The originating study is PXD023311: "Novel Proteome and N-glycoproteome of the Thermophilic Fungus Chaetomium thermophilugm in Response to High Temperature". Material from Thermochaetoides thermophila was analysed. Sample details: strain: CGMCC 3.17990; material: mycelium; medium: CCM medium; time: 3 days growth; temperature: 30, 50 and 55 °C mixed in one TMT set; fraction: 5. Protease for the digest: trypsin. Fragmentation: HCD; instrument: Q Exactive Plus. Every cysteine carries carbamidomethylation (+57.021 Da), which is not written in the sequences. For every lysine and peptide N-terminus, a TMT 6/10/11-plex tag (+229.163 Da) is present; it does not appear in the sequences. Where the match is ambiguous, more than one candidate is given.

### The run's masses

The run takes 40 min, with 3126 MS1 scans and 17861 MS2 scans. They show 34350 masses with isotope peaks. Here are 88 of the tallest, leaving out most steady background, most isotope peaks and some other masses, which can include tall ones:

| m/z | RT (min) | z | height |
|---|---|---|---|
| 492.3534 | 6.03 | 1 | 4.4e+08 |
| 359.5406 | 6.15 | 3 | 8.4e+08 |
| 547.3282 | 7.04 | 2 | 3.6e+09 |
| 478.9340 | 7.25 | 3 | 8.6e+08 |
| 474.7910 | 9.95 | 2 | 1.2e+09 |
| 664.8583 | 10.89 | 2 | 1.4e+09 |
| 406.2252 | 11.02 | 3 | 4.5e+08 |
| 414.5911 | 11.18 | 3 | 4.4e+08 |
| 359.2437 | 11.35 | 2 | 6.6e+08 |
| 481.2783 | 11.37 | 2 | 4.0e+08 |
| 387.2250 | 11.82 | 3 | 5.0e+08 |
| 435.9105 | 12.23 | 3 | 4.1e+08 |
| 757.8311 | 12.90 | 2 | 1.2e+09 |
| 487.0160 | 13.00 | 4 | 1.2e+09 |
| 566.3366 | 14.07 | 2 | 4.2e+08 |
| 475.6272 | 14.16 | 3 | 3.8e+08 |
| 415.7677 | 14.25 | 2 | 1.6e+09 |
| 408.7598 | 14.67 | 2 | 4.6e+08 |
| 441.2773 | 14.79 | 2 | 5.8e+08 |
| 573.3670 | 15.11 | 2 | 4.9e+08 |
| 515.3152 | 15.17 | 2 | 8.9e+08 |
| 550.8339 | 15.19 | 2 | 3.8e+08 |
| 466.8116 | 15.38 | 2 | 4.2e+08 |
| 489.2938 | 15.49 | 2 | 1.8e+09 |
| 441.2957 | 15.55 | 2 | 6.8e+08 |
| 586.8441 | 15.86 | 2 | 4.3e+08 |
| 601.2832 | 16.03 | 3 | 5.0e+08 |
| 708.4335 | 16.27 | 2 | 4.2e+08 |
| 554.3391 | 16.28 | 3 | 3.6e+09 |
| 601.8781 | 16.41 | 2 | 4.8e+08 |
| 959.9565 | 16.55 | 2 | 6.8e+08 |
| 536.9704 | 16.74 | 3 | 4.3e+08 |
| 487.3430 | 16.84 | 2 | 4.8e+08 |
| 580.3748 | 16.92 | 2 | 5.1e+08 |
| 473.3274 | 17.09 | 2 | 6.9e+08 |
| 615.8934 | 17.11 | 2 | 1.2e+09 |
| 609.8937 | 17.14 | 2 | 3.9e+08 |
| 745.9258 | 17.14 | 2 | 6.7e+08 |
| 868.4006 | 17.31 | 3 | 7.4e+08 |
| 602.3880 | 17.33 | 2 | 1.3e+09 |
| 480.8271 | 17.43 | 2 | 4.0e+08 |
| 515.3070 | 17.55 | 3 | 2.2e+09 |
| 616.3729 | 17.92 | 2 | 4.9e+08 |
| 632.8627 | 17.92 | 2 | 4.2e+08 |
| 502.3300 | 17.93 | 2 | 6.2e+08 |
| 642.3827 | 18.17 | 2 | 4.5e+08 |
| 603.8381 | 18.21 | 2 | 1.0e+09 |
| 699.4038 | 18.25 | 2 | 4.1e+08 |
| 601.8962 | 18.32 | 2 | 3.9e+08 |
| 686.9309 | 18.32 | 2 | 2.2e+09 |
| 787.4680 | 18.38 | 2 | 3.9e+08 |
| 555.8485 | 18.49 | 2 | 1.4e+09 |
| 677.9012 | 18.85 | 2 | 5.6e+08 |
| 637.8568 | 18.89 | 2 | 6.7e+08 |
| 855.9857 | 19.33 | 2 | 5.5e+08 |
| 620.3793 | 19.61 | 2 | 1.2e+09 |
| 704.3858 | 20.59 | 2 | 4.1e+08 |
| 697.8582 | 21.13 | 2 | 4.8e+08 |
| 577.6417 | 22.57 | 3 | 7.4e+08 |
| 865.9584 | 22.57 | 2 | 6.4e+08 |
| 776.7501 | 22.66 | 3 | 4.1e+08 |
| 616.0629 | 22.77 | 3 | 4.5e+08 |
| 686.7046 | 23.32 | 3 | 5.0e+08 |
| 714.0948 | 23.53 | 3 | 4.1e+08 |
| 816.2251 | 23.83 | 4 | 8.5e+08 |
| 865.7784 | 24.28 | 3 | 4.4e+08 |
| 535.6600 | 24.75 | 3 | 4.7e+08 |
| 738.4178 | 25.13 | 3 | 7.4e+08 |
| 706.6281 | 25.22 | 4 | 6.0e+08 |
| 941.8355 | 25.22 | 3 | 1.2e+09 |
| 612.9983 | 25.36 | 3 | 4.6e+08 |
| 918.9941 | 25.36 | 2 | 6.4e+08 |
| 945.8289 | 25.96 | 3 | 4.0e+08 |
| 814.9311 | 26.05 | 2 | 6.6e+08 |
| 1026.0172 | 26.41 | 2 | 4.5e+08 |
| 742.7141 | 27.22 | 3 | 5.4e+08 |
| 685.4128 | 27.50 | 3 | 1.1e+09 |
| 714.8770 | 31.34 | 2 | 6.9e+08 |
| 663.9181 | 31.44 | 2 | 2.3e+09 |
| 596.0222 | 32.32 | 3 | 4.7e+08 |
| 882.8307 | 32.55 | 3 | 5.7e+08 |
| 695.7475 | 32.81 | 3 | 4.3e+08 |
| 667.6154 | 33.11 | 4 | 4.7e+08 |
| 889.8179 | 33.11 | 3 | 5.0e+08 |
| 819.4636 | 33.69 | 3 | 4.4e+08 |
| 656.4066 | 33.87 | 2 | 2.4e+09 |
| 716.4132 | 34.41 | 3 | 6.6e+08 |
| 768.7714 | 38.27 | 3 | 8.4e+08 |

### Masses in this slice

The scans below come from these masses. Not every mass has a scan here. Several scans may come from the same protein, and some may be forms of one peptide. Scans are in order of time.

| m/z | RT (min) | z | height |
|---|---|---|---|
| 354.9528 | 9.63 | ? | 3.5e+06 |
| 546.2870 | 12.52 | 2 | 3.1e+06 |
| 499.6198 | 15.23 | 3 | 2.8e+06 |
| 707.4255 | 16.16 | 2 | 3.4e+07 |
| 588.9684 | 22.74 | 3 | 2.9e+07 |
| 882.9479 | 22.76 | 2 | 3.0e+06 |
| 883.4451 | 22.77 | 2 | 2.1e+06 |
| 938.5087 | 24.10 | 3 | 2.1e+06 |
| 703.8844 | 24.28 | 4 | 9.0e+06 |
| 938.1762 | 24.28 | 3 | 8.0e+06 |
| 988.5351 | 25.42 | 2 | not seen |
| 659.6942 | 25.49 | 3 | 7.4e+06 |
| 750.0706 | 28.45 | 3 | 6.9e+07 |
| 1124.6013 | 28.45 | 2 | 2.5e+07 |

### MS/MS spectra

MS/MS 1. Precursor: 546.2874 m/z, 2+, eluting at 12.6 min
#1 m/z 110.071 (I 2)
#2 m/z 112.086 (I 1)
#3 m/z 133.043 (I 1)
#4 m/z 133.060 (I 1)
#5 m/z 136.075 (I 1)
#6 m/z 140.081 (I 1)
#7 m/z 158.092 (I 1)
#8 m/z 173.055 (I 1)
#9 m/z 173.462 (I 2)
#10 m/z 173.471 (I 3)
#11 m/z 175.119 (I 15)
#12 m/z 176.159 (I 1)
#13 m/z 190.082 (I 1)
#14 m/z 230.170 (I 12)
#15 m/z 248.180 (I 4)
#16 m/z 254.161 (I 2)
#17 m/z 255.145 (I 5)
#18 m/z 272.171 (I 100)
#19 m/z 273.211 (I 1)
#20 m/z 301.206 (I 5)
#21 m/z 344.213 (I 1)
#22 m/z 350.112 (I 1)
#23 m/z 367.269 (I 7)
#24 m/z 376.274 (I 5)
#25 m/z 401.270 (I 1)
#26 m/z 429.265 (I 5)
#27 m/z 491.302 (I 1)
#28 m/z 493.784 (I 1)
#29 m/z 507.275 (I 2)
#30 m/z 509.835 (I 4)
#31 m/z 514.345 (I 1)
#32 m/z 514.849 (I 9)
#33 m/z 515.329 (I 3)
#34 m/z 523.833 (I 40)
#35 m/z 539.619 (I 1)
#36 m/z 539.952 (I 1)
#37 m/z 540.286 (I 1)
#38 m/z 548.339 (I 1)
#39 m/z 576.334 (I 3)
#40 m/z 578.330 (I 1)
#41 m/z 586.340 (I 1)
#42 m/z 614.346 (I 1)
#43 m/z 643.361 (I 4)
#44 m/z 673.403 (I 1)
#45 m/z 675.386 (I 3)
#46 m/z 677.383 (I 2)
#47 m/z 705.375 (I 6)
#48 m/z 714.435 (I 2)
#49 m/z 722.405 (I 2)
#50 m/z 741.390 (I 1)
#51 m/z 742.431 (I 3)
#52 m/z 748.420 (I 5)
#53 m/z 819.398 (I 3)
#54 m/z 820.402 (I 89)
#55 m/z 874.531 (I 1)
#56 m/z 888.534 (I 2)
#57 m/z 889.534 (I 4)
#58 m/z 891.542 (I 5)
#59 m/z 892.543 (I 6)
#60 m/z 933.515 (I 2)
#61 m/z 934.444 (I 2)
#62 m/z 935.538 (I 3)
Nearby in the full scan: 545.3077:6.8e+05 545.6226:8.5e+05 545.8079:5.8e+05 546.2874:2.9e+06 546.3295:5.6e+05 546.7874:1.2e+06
Assignments:
- 175.119: y1 +R
- 272.171: y2 +P
- 301.206: b1 +A
- 429.265: b2 +Q
- 576.334: b3 +F
- 705.375: b4 +E
- 820.402: b5 +D
- 158.092: y1-NH3
- 254.161: y2-H2O
- 255.145: y2-NH3
- 273.211: a1
- 401.270: a2
- 548.339: a3
- 677.383: a4
- 112.086: immonium R-NH3
- 230.170: intact tag
Best hit: AQFEDPR, highly likely, 85%; anything else, less likely, 15%

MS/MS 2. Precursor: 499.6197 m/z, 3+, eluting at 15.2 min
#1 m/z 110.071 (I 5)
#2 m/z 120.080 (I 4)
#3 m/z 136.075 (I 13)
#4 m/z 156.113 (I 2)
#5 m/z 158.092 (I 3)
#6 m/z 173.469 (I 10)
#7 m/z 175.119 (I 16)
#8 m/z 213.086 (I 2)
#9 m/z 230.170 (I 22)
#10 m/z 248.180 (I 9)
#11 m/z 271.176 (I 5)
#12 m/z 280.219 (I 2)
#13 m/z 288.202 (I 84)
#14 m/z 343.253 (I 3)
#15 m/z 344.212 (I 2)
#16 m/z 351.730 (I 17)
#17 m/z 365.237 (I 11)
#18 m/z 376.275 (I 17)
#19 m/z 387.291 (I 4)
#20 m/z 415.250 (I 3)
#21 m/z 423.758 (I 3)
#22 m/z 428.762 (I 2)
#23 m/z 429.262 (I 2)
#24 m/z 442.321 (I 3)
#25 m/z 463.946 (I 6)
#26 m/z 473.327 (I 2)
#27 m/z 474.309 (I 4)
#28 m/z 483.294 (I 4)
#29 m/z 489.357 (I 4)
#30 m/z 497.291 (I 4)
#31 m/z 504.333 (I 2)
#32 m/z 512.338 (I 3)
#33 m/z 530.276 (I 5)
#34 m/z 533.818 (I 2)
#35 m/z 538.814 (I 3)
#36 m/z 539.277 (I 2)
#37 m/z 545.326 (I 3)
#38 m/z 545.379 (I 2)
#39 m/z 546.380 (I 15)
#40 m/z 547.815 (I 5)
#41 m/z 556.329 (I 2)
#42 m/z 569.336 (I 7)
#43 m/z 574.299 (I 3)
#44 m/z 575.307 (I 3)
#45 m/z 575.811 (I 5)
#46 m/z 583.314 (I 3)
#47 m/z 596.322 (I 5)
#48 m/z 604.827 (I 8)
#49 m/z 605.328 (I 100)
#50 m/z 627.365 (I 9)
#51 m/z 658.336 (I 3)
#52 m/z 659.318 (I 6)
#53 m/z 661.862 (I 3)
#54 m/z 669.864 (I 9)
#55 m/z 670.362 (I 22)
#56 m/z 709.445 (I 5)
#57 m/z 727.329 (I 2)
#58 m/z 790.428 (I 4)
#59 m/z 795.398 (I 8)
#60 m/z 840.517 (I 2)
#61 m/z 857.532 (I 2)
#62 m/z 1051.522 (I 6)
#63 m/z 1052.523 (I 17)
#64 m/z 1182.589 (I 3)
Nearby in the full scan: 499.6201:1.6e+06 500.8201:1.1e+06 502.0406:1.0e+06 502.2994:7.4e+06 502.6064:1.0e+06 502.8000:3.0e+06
Assignments:
- 175.119: y1 +R
- 288.202: y2 +L
- 795.398: y7
- 351.730: b2^2+ +KD
- 423.758: b4^2+ +GS
- 497.291: b5^2+ +F
- 547.815: b6^2+ +T
- 605.328: b7^2+ +D
- 158.092: y1-NH3
- 271.176: y2-NH3
- 538.814: b6-H2O^2+
- 596.322: b7-H2O^2+
- 120.080: immonium F
- 230.170: intact tag
Best hit: KDGSFTDLR, almost certain, 99%

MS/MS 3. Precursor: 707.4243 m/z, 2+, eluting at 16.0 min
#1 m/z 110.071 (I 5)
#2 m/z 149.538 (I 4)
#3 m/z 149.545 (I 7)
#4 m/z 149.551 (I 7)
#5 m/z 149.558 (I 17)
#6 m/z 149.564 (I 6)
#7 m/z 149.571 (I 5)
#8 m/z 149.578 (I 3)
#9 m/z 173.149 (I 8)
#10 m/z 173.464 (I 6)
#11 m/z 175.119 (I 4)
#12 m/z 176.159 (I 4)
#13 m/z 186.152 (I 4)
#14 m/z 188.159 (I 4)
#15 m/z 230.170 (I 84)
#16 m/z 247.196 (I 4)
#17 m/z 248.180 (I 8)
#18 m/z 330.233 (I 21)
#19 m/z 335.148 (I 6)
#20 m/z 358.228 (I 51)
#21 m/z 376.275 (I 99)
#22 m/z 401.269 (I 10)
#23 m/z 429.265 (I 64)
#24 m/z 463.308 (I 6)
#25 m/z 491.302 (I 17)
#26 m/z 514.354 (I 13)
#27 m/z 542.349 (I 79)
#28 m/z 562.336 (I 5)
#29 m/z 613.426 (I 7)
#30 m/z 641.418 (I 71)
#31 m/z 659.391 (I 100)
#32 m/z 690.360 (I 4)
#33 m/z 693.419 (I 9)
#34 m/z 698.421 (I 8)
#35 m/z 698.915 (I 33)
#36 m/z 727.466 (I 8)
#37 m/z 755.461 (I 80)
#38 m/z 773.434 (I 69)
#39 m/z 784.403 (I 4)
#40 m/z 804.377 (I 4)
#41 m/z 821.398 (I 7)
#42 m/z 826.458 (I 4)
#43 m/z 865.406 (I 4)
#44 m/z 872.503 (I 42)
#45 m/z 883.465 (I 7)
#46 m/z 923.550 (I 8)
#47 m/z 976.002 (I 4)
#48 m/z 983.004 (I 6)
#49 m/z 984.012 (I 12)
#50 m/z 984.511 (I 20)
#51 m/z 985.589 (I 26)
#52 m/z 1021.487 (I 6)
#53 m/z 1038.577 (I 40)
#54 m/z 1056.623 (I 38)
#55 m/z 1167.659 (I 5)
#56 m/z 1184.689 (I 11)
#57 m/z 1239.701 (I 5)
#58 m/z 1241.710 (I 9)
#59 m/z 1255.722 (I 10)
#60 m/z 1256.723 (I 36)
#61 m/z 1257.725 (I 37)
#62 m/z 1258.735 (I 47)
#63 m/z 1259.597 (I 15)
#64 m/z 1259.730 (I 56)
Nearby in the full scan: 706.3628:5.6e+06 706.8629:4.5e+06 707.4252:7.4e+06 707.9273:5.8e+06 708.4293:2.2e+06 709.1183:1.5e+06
Assignments:
- 376.275: y1 +K
- 491.302: y2 +D
- 562.336: y3 +A
- 659.391: y4 +P
- 773.434: y5 +N
- 872.503: y6 +V
- 985.589: y7 +L
- 1056.623: y8 +A
- 358.228: b1 +Q
- 429.265: b2 +A
- 542.349: b3 +L
- 641.418: b4 +V
- 755.461: b5 +N
- 923.550: b7 +PA
- 1038.577: b8 +D
- 330.233: a1
- 401.269: a2
- 514.354: a3
- 613.426: a4
- 727.466: a5
- 698.421: prec-H2O^2+
- 698.915: prec-NH3^2+
- 230.170: intact tag
Best hit: QALVNPADK, almost certain, 99%

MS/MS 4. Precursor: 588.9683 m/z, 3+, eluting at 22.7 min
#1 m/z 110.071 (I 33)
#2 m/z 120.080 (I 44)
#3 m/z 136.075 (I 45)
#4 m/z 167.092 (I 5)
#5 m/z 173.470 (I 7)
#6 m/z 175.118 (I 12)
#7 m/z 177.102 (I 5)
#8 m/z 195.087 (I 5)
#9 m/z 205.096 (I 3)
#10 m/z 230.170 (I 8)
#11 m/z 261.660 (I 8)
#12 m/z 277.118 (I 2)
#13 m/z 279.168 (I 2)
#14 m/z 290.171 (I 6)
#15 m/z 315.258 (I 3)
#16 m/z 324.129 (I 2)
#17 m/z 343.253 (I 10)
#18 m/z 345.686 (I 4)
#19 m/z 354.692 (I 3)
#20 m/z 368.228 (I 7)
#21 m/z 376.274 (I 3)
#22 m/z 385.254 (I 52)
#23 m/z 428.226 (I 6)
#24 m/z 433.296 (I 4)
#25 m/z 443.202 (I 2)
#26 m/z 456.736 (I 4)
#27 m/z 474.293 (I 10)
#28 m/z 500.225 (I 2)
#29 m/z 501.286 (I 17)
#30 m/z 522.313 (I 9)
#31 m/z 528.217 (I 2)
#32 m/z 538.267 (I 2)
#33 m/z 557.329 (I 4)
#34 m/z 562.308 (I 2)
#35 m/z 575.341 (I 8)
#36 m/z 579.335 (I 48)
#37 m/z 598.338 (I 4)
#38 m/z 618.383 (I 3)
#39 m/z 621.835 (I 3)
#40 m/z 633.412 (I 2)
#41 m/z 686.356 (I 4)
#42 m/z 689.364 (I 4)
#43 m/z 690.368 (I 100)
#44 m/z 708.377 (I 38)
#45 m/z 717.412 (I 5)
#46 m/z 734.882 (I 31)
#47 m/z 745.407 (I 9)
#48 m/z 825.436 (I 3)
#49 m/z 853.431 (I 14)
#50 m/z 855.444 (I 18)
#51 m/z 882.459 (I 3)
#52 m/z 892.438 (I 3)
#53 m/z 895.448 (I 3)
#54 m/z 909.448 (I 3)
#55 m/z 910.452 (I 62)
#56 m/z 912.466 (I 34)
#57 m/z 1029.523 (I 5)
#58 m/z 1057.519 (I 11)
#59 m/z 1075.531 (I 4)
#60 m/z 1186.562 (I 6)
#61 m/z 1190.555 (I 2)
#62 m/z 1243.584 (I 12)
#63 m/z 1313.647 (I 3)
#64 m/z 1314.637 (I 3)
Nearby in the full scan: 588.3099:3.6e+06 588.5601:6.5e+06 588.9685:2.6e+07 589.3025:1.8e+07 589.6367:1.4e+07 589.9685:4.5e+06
Assignments:
- 175.118: y1 +R
- 385.254: y3 +PL
- 522.313: y4 +H
- 261.660: y4^2+
- 579.335: y5 +G
- 290.171: y5^2+
- 708.377: y6 +E
- 354.692: y6^2+
- 855.444: y7 +F
- 428.226: y7^2+
- 912.466: y8 +G
- 456.736: y8^2+
- 1075.531: y9 +Y
- 538.267: y9^2+
- 1190.555: y10 +D
- 343.253: b1 +I
- 474.293: b2 +M
- 575.341: b3 +T
- 690.368: b4 +D
- 853.431: b5 +Y
- 910.452: b6 +G
- 1057.519: b7 +F
- 1186.562: b8 +E
- 1243.584: b9 +G
- 368.228: y3-NH3
- 562.308: y5-NH3
- 345.686: y6-H2O^2+
- 557.329: b3-H2O
- 892.438: b6-H2O
- 315.258: a1
- 825.436: a5
- 882.459: a6
- 1029.523: a7
- 167.092: internal-GH-CO
- 177.102: internal-GF-CO
- 195.087: internal-GH
- 205.096: internal-GF
- 277.118: internal-FE
- 324.129: internal-EGH
- 110.071: immonium H
- 120.080: immonium F
- 136.075: immonium Y
- 230.170: intact tag
Best hit: IMTDYGFEGHPLR, almost certain, 99%

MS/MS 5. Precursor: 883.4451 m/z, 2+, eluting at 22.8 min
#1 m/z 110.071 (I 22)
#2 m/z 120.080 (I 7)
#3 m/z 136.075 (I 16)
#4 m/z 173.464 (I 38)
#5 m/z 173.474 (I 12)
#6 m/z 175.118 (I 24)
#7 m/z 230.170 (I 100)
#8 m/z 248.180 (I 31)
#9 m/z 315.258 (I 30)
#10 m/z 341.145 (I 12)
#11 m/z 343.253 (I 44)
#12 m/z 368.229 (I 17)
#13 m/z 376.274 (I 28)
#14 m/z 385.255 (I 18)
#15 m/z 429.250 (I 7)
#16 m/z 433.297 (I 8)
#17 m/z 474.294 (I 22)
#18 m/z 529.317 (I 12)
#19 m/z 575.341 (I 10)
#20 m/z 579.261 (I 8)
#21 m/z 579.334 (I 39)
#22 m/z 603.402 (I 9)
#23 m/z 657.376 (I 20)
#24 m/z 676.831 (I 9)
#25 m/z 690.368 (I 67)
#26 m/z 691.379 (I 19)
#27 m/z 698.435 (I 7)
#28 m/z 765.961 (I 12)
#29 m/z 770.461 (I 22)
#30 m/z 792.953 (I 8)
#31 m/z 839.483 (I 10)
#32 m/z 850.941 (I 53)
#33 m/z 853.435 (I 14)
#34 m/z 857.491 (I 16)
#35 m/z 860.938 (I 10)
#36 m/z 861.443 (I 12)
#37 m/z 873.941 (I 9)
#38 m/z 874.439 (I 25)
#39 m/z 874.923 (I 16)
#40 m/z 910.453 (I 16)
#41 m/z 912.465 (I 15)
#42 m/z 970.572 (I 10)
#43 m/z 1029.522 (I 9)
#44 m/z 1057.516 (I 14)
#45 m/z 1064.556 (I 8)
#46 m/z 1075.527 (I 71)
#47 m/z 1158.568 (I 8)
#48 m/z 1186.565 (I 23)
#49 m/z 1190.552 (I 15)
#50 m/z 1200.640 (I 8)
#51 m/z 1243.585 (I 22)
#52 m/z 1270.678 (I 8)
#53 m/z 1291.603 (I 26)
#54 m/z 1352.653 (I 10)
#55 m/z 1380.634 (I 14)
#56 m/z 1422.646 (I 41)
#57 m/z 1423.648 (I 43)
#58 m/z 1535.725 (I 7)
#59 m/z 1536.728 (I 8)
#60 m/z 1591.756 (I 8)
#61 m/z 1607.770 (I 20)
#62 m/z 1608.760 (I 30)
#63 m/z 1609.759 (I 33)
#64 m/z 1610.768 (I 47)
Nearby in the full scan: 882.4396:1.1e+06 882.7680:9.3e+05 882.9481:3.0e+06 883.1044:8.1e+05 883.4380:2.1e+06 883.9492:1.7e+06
Assignments:
- 175.118: y1 +R
- 385.255: y3 +PL
- 579.334: y5 +GH
- 912.465: y8 +GFE
- 1075.527: y9 +Y
- 1190.552: y10 +D
- 1291.603: y11 +T
- 1422.646: y12 +M
- 343.253: b1 +I
- 474.294: b2 +M
- 575.341: b3 +T
- 690.368: b4 +D
- 853.435: b5 +Y
- 910.453: b6 +G
- 1057.516: b7 +F
- 1186.565: b8 +E
- 1243.585: b9 +G
- 1380.634: b10 +H
- 368.229: y3-NH3
- 315.258: a1
- 1029.522: a7
- 1158.568: a8
- 1352.653: a10
- 873.941: prec-H2O^2+
- 874.439: prec-NH3^2+
- 110.071: immonium H
- 120.080: immonium F
- 136.075: immonium Y
- 230.170: intact tag
- 1423.648: y12 isotope
Best hit: IMTDYGFEGHPLR via the M+1 peak, highly likely, 90%

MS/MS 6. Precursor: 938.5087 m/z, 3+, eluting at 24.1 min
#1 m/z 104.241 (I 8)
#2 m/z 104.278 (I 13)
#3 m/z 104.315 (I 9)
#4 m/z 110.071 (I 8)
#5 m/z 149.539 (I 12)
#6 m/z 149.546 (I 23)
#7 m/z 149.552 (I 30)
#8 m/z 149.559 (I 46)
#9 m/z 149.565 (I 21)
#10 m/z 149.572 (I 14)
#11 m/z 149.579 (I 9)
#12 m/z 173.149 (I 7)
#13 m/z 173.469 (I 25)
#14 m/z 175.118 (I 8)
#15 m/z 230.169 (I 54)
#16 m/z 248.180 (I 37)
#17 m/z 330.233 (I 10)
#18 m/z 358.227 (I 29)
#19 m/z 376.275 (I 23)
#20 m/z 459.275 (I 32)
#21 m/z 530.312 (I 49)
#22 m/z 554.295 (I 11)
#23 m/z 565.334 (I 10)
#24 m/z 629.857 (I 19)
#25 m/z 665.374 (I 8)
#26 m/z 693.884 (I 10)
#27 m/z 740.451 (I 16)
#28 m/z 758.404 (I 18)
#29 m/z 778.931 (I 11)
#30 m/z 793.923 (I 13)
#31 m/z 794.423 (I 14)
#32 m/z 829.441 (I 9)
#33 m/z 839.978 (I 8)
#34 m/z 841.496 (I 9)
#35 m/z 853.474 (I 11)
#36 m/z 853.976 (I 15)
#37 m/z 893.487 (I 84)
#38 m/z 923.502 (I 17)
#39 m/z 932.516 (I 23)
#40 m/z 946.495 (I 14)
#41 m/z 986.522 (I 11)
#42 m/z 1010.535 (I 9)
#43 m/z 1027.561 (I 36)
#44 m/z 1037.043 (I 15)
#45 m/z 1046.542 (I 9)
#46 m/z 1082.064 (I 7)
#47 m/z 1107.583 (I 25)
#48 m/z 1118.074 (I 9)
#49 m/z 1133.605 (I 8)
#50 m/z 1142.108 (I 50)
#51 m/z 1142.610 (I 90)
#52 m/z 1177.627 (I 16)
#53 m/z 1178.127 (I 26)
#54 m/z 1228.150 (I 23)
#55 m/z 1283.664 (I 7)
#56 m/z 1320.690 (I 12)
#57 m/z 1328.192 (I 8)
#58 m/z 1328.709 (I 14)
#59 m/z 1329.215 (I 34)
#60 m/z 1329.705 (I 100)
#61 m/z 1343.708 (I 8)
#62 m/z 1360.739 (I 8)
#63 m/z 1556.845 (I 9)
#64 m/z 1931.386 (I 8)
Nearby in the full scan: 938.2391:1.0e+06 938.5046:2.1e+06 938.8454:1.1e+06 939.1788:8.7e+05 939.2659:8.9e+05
Assignments:
- 376.275: y1 +K
- 1010.535: y6
- 1107.583: y7 +P
- 554.295: y7^2+
- 1360.739: y9 +PR
- 1556.845: y11 +PV
- 778.931: y11^2+
- 893.487: y14^2+ +GTA
- 986.522: y16^2+ +AD
- 1037.043: y17^2+ +T
- 1142.108: y19^2+ +PI
- 1177.627: y20^2+ +A
- 1228.150: y21^2+ +T
- 358.227: b1 +Q
- 459.275: b2 +T
- 530.312: b3 +A
- 740.451: b5 +PI
- 841.496: b6 +T
- 1027.561: b8 +AD
- 853.474: b15^2+
- 1343.708: y9-NH3
- 1133.605: y19-NH3^2+
- 330.233: a1
- 230.169: intact tag
- 853.976: b15^2+ isotope
- 1142.610: y19^2+ isotope
- 1178.127: y20^2+ isotope
Best hit: QTAPITADGTAPVPRPPGWMYK via the M+1 peak, almost certain, 99%

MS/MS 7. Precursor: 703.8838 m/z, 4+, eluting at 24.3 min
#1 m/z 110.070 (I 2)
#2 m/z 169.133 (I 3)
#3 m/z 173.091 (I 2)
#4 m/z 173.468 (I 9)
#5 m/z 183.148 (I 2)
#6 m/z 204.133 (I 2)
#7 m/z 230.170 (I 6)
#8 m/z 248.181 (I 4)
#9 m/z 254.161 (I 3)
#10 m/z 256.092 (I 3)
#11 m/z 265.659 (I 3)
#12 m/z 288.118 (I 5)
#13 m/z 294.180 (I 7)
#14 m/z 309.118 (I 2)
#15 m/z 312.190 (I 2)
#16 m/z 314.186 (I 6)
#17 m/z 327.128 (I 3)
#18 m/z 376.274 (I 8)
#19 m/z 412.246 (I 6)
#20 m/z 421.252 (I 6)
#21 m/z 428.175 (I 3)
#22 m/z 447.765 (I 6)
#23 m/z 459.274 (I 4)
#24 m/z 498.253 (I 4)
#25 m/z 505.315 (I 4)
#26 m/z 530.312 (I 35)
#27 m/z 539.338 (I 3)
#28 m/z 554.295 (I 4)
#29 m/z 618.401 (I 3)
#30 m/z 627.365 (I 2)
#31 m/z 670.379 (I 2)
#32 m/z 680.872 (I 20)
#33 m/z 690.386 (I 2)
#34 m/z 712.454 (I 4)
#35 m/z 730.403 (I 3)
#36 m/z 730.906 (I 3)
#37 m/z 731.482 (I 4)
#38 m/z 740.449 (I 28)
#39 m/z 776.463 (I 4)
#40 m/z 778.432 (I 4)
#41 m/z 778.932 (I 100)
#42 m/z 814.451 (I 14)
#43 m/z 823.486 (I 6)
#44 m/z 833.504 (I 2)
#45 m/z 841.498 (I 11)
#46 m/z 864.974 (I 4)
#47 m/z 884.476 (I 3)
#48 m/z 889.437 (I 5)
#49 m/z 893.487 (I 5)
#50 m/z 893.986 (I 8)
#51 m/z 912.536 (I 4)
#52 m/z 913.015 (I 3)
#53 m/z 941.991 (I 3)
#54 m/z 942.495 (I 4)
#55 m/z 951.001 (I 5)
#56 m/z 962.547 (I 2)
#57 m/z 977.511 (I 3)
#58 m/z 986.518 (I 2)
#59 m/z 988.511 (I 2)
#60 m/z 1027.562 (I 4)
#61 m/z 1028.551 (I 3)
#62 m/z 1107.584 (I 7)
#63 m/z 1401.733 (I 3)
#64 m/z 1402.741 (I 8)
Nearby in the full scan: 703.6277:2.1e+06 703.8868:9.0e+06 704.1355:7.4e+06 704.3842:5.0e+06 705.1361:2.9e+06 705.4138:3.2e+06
Assignments:
- 376.274: y1 +K
- 539.338: y2 +Y
- 670.379: y3 +M
- 1107.584: y7
- 554.295: y7^2+
- 680.872: y9^2+ +PR
- 730.403: y10^2+ +V
- 778.932: y11^2+ +P
- 814.451: y12^2+ +A
- 864.974: y13^2+ +T
- 893.487: y14^2+ +G
- 951.001: y15^2+ +D
- 986.518: y16^2+ +A
- 459.274: b2 +QT
- 530.312: b3 +A
- 627.365: b4 +P
- 740.449: b5 +I
- 841.498: b6 +T
- 912.536: b7 +A
- 1027.562: b8 +D
- 884.476: y14-H2O^2+
- 941.991: y15-H2O^2+
- 942.495: y15-NH3^2+
- 977.511: y16-H2O^2+
- 823.486: b6-H2O
- 712.454: a5
- 173.091: internal-TA
- 254.161: internal-PR
- 288.118: internal-TAD
- 294.180: internal-PVP
- 312.190: internal-PIT
- 498.253: internal-PITAD
- 230.170: intact tag
- 730.906: y10^2+ isotope
- 893.986: y14^2+ isotope
Best hit: QTAPITADGTAPVPRPPGWMYK, almost certain, 99%

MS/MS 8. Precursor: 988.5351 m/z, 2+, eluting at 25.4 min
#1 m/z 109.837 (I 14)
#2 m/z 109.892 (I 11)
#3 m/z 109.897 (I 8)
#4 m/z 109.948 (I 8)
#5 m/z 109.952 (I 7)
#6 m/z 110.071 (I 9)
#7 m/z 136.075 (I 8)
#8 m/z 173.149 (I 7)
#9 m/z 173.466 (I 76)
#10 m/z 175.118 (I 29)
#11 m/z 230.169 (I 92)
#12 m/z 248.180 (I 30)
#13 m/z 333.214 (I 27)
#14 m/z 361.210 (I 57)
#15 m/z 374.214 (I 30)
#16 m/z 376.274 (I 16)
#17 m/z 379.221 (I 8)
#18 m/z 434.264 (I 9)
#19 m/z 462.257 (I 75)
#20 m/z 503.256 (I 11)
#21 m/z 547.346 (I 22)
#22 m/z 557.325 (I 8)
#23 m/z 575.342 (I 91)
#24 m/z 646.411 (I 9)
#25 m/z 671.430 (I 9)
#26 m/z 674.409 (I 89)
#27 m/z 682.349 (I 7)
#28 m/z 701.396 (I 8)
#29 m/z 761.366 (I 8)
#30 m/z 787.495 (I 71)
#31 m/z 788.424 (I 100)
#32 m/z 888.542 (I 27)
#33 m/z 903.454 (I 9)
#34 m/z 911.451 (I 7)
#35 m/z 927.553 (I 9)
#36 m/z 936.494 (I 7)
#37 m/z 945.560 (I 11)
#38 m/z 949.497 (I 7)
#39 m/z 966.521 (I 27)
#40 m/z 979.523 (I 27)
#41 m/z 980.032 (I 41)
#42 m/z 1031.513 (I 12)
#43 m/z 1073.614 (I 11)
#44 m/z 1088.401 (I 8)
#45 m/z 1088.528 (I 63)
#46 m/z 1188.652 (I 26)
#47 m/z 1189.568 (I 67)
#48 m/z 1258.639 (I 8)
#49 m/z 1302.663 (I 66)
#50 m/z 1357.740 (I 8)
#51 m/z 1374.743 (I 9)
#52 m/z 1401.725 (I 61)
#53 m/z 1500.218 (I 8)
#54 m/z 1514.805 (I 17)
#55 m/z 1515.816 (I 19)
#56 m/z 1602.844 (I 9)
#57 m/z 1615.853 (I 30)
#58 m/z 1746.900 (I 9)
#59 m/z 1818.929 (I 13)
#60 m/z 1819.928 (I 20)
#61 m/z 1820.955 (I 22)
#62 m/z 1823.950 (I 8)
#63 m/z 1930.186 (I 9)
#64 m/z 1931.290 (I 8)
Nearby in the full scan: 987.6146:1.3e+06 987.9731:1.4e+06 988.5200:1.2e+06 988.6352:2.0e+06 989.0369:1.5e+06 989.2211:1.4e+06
Assignments:
- 175.118: y1 +R
- 374.214: y3 +QA
- 503.256: y4 +E
- 701.396: y6 +VV
- 788.424: y7 +S
- 903.454: y8 +D
- 1031.513: y9 +Q
- 1088.528: y10 +G
- 1189.568: y11 +T
- 1302.663: y12 +L
- 1401.725: y13 +V
- 1514.805: y14 +I
- 1615.853: y15 +T
- 361.210: b1 +M
- 462.257: b2 +T
- 575.342: b3 +I
- 674.409: b4 +V
- 787.495: b5 +L
- 888.542: b6 +T
- 945.560: b7 +G
- 1073.614: b8 +Q
- 1188.652: b9 +D
- 1374.743: b11 +SV
- 1602.844: b13 +VE
- 557.325: b3-H2O
- 927.553: b7-H2O
- 1258.639: b10-NH3
- 333.214: a1
- 434.264: a2
- 547.346: a3
- 646.411: a4
- 979.523: prec-H2O^2+
- 980.032: prec-NH3^2+
- 230.169: intact tag
- 1515.816: y14 isotope
Best hit: MTIVLTGQDSVVEQAR, almost certain, 99%

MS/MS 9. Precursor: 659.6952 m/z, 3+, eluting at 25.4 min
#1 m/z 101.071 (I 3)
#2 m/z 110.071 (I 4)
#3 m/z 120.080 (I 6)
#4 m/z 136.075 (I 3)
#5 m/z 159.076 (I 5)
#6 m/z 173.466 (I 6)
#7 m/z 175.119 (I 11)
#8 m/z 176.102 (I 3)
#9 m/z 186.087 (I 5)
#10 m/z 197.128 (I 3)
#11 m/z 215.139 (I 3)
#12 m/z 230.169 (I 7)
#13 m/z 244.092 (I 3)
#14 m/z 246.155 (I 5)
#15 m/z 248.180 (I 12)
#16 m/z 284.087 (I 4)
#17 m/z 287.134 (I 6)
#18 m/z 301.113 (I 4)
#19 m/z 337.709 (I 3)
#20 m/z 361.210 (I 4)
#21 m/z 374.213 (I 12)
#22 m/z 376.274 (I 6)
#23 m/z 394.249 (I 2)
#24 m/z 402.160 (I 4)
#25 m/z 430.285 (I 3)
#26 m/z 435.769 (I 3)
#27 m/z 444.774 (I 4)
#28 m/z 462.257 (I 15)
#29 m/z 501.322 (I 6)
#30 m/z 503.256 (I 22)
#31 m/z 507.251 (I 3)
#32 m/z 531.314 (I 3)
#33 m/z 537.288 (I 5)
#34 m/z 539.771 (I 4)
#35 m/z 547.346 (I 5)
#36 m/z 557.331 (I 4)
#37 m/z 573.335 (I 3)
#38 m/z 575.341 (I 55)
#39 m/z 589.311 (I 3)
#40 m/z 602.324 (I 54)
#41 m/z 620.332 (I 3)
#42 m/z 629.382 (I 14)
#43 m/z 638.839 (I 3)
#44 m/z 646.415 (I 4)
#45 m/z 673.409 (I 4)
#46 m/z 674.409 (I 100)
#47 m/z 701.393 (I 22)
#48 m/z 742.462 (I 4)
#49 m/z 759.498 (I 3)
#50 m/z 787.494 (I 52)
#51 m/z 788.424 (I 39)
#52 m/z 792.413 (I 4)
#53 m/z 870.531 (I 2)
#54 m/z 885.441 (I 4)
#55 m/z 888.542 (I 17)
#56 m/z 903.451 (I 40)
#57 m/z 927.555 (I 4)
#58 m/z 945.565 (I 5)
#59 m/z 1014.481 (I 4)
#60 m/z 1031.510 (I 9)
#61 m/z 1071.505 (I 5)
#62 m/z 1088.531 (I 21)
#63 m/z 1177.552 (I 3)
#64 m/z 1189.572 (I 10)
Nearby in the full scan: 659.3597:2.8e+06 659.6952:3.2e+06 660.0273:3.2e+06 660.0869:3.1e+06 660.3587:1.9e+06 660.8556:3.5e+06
Assignments:
- 175.119: y1 +R
- 246.155: y2 +A
- 374.213: y3 +Q
- 503.256: y4 +E
- 602.324: y5 +V
- 701.393: y6 +V
- 788.424: y7 +S
- 903.451: y8 +D
- 1031.510: y9 +Q
- 1088.531: y10 +G
- 1189.572: y11 +T
- 361.210: b1 +M
- 462.257: b2 +T
- 575.341: b3 +I
- 674.409: b4 +V
- 787.494: b5 +L
- 888.542: b6 +T
- 945.565: b7 +G
- 885.441: y8-H2O
- 1014.481: y9-NH3
- 507.251: y9-H2O^2+
- 1071.505: y10-NH3
- 557.331: b3-H2O
- 870.531: b6-H2O
- 927.555: b7-H2O
- 547.346: a3
- 646.415: a4
- 759.498: a5
- 159.076: internal-TG
- 186.087: internal-GQ
- 197.128: internal-TI-H2O
- 215.139: internal-TI
- 244.092: internal-QD
- 287.134: internal-TGQ
- 301.113: internal-GQD
- 402.160: internal-TGQD
- 101.071: immonium Q
- 230.169: intact tag
Best hit: MTIVLTGQDSVVEQAR via the M+1 peak, almost certain, 99%

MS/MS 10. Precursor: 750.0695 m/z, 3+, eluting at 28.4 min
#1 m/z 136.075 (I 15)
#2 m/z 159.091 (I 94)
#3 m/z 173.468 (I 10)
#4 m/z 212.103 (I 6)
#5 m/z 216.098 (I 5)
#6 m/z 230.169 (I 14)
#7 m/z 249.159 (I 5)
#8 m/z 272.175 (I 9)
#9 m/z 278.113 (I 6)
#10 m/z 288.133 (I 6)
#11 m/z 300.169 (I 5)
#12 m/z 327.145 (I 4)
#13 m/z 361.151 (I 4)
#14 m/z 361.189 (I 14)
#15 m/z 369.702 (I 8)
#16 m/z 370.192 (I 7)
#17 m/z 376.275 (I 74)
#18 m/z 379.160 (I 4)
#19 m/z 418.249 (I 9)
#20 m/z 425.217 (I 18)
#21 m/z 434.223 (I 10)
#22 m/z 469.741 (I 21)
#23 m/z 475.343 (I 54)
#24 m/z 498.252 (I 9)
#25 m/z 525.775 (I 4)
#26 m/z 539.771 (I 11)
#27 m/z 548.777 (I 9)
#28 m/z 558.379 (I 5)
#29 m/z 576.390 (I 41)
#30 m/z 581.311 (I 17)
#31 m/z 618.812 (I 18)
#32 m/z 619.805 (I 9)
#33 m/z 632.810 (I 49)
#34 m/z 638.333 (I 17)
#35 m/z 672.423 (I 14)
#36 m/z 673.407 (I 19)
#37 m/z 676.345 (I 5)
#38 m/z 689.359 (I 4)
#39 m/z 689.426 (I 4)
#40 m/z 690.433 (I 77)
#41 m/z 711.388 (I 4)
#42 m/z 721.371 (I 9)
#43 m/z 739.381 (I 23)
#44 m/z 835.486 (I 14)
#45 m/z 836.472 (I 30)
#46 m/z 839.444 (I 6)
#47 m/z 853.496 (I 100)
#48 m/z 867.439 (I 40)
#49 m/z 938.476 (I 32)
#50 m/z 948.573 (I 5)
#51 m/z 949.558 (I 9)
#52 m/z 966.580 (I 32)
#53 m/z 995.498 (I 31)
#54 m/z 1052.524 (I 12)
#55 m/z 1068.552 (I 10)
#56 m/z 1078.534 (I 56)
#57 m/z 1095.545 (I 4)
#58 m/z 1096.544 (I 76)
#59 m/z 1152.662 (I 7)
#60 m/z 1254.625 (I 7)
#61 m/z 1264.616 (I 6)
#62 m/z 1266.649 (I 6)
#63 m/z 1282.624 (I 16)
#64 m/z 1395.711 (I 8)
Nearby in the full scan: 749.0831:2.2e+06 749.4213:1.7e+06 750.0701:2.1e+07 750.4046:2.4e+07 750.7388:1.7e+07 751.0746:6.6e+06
Assignments:
- 376.275: y1 +K
- 475.343: y2 +V
- 576.390: y3 +T
- 690.433: y4 +N
- 853.496: y5 +Y
- 966.580: y6 +L
- 1152.662: y7 +W
- 418.249: b2 +ST
- 581.311: b3 +Y
- 638.333: b4 +G
- 739.381: b5 +T
- 867.439: b6 +Q
- 938.476: b7 +A
- 995.498: b8 +G
- 1096.544: b9 +T
- 1282.624: b10 +W
- 1395.711: b11 +L
- 558.379: y3-H2O
- 672.423: y4-H2O
- 673.407: y4-NH3
- 835.486: y5-H2O
- 836.472: y5-NH3
- 948.573: y6-H2O
- 949.558: y6-NH3
- 721.371: b5-H2O
- 1078.534: b9-H2O
- 1264.616: b10-H2O
- 711.388: a5
- 839.444: a6
- 1068.552: a9
- 1254.625: a10
- 216.098: internal-NT
- 272.175: internal-WL-CO
- 278.113: internal-YN
- 288.133: internal-TW
- 300.169: internal-WL
- 361.151: internal-YNT-H2O
- 379.160: internal-YNT
- 136.075: immonium Y
- 159.091: immonium W
- 230.169: intact tag
Best hit: STYGTQAGTWLYNTVK, almost certain, 99%

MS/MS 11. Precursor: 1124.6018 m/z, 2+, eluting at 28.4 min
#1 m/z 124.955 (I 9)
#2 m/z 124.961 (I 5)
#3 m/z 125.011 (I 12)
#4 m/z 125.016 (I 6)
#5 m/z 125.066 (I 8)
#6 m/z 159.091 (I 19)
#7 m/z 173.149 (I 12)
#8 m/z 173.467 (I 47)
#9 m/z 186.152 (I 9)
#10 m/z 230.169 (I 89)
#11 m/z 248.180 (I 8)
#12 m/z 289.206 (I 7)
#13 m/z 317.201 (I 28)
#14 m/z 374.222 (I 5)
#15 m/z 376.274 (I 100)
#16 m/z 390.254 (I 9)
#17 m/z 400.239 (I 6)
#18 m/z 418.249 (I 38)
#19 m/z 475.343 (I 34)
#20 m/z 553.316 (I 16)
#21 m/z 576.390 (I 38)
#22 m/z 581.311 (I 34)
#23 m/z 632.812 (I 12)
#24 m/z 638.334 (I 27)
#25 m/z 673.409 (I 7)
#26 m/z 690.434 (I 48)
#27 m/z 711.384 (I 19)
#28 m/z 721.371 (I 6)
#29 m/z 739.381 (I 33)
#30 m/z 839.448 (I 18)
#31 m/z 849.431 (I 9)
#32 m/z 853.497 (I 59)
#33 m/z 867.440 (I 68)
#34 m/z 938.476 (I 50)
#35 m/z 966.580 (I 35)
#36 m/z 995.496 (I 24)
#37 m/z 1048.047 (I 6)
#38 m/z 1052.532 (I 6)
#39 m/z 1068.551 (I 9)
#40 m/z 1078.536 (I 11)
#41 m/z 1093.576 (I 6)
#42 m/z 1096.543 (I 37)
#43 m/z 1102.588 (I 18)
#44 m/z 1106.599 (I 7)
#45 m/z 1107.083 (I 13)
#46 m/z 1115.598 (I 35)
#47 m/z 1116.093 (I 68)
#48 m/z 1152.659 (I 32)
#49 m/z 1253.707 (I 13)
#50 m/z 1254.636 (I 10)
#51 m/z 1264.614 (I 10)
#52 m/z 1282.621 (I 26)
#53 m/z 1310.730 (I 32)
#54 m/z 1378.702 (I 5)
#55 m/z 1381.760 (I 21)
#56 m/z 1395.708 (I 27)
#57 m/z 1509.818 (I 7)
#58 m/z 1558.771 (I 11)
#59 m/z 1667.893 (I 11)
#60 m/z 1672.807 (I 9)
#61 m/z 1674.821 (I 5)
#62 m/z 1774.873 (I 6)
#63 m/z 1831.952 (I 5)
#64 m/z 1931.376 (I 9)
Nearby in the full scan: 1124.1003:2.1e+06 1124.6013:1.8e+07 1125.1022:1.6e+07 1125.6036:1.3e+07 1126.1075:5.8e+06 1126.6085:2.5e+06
Same neutral mass as scan 10, in a different charge state and at about the same time. Shared peaks include that scan's b11, y1, y2, y3, y4, y5, y6 and y7.
Assignments:
- 376.274: y1 +K
- 475.343: y2 +V
- 576.390: y3 +T
- 690.434: y4 +N
- 853.497: y5 +Y
- 966.580: y6 +L
- 1152.659: y7 +W
- 1253.707: y8 +T
- 1310.730: y9 +G
- 1381.760: y10 +A
- 1509.818: y11 +Q
- 1667.893: y13 +GT
- 317.201: b1 +S
- 418.249: b2 +T
- 581.311: b3 +Y
- 638.334: b4 +G
- 739.381: b5 +T
- 867.440: b6 +Q
- 938.476: b7 +A
- 995.496: b8 +G
- 1096.543: b9 +T
- 1282.621: b10 +W
- 1395.708: b11 +L
- 1558.771: b12 +Y
- 1672.807: b13 +N
- 673.409: y4-NH3
- 400.239: b2-H2O
- 721.371: b5-H2O
- 849.431: b6-H2O
- 1078.536: b9-H2O
- 1264.614: b10-H2O
- 289.206: a1
- 390.254: a2
- 553.316: a3
- 711.384: a5
- 839.448: a6
- 1068.551: a9
- 1254.636: a10
- 1115.598: prec-H2O^2+
- 1116.093: prec-NH3^2+
- 159.091: immonium W
- 230.169: intact tag
Best hit: STYGTQAGTWLYNTVK, almost certain, 99%

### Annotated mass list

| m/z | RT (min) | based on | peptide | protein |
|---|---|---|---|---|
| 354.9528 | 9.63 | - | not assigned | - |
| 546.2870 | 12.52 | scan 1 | AQFEDPR | Uncharacterized protein (G0SG77) |
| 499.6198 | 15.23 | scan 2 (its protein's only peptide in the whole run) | KDGSFTDLR | alcohol O-acetyltransferase (G0SGI9) (rests on one peptide) |
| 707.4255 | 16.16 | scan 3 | QALVNPADK | NADH-ubiquinone oxidoreductase 30.4 kDa subunit-like protein (G0S8U1) |
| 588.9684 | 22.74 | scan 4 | IMTDYGFEGHPLR | NADH-ubiquinone oxidoreductase 30.4 kDa subunit-like protein (G0S8U1) |
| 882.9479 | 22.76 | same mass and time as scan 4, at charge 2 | IMTDYGFEGHPLR | NADH-ubiquinone oxidoreductase 30.4 kDa subunit-like protein (G0S8U1) |
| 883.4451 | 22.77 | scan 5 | IMTDYGFEGHPLR via the M+1 peak | NADH-ubiquinone oxidoreductase 30.4 kDa subunit-like protein (G0S8U1) |
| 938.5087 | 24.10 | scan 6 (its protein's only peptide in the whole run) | QTAPITADGTAPVPRPPGWMYK via the M+1 peak | DUF895 domain membrane protein (G0S1X3) (rests on one peptide) |
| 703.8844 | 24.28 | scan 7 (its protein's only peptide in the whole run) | QTAPITADGTAPVPRPPGWMYK | DUF895 domain membrane protein (G0S1X3) (rests on one peptide) |
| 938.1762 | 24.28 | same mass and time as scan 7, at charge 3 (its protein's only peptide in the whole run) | QTAPITADGTAPVPRPPGWMYK | DUF895 domain membrane protein (G0S1X3) (rests on one peptide) |
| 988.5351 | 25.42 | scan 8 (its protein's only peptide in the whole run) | MTIVLTGQDSVVEQAR | Acetolactate synthase small subunit-like protein (G0S046) (rests on one peptide) |
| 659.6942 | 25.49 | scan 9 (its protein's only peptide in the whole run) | MTIVLTGQDSVVEQAR via the M+1 peak | Acetolactate synthase small subunit-like protein (G0S046) (rests on one peptide) |
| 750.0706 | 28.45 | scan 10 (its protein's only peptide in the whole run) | STYGTQAGTWLYNTVK | Peptide hydrolase (G0S9N1) (rests on one peptide) |
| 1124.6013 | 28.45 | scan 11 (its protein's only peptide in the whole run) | STYGTQAGTWLYNTVK | Peptide hydrolase (G0S9N1) (rests on one peptide) |

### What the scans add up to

- Scans 3, 4 and 5: 2 peptides of NADH-ubiquinone oxidoreductase 30.4 kDa subunit-like protein (CTHT_0043400, G0S8U1, Chaetomium thermophilum). These scans cover residues 67-75 and 211-223 of its 293 residues.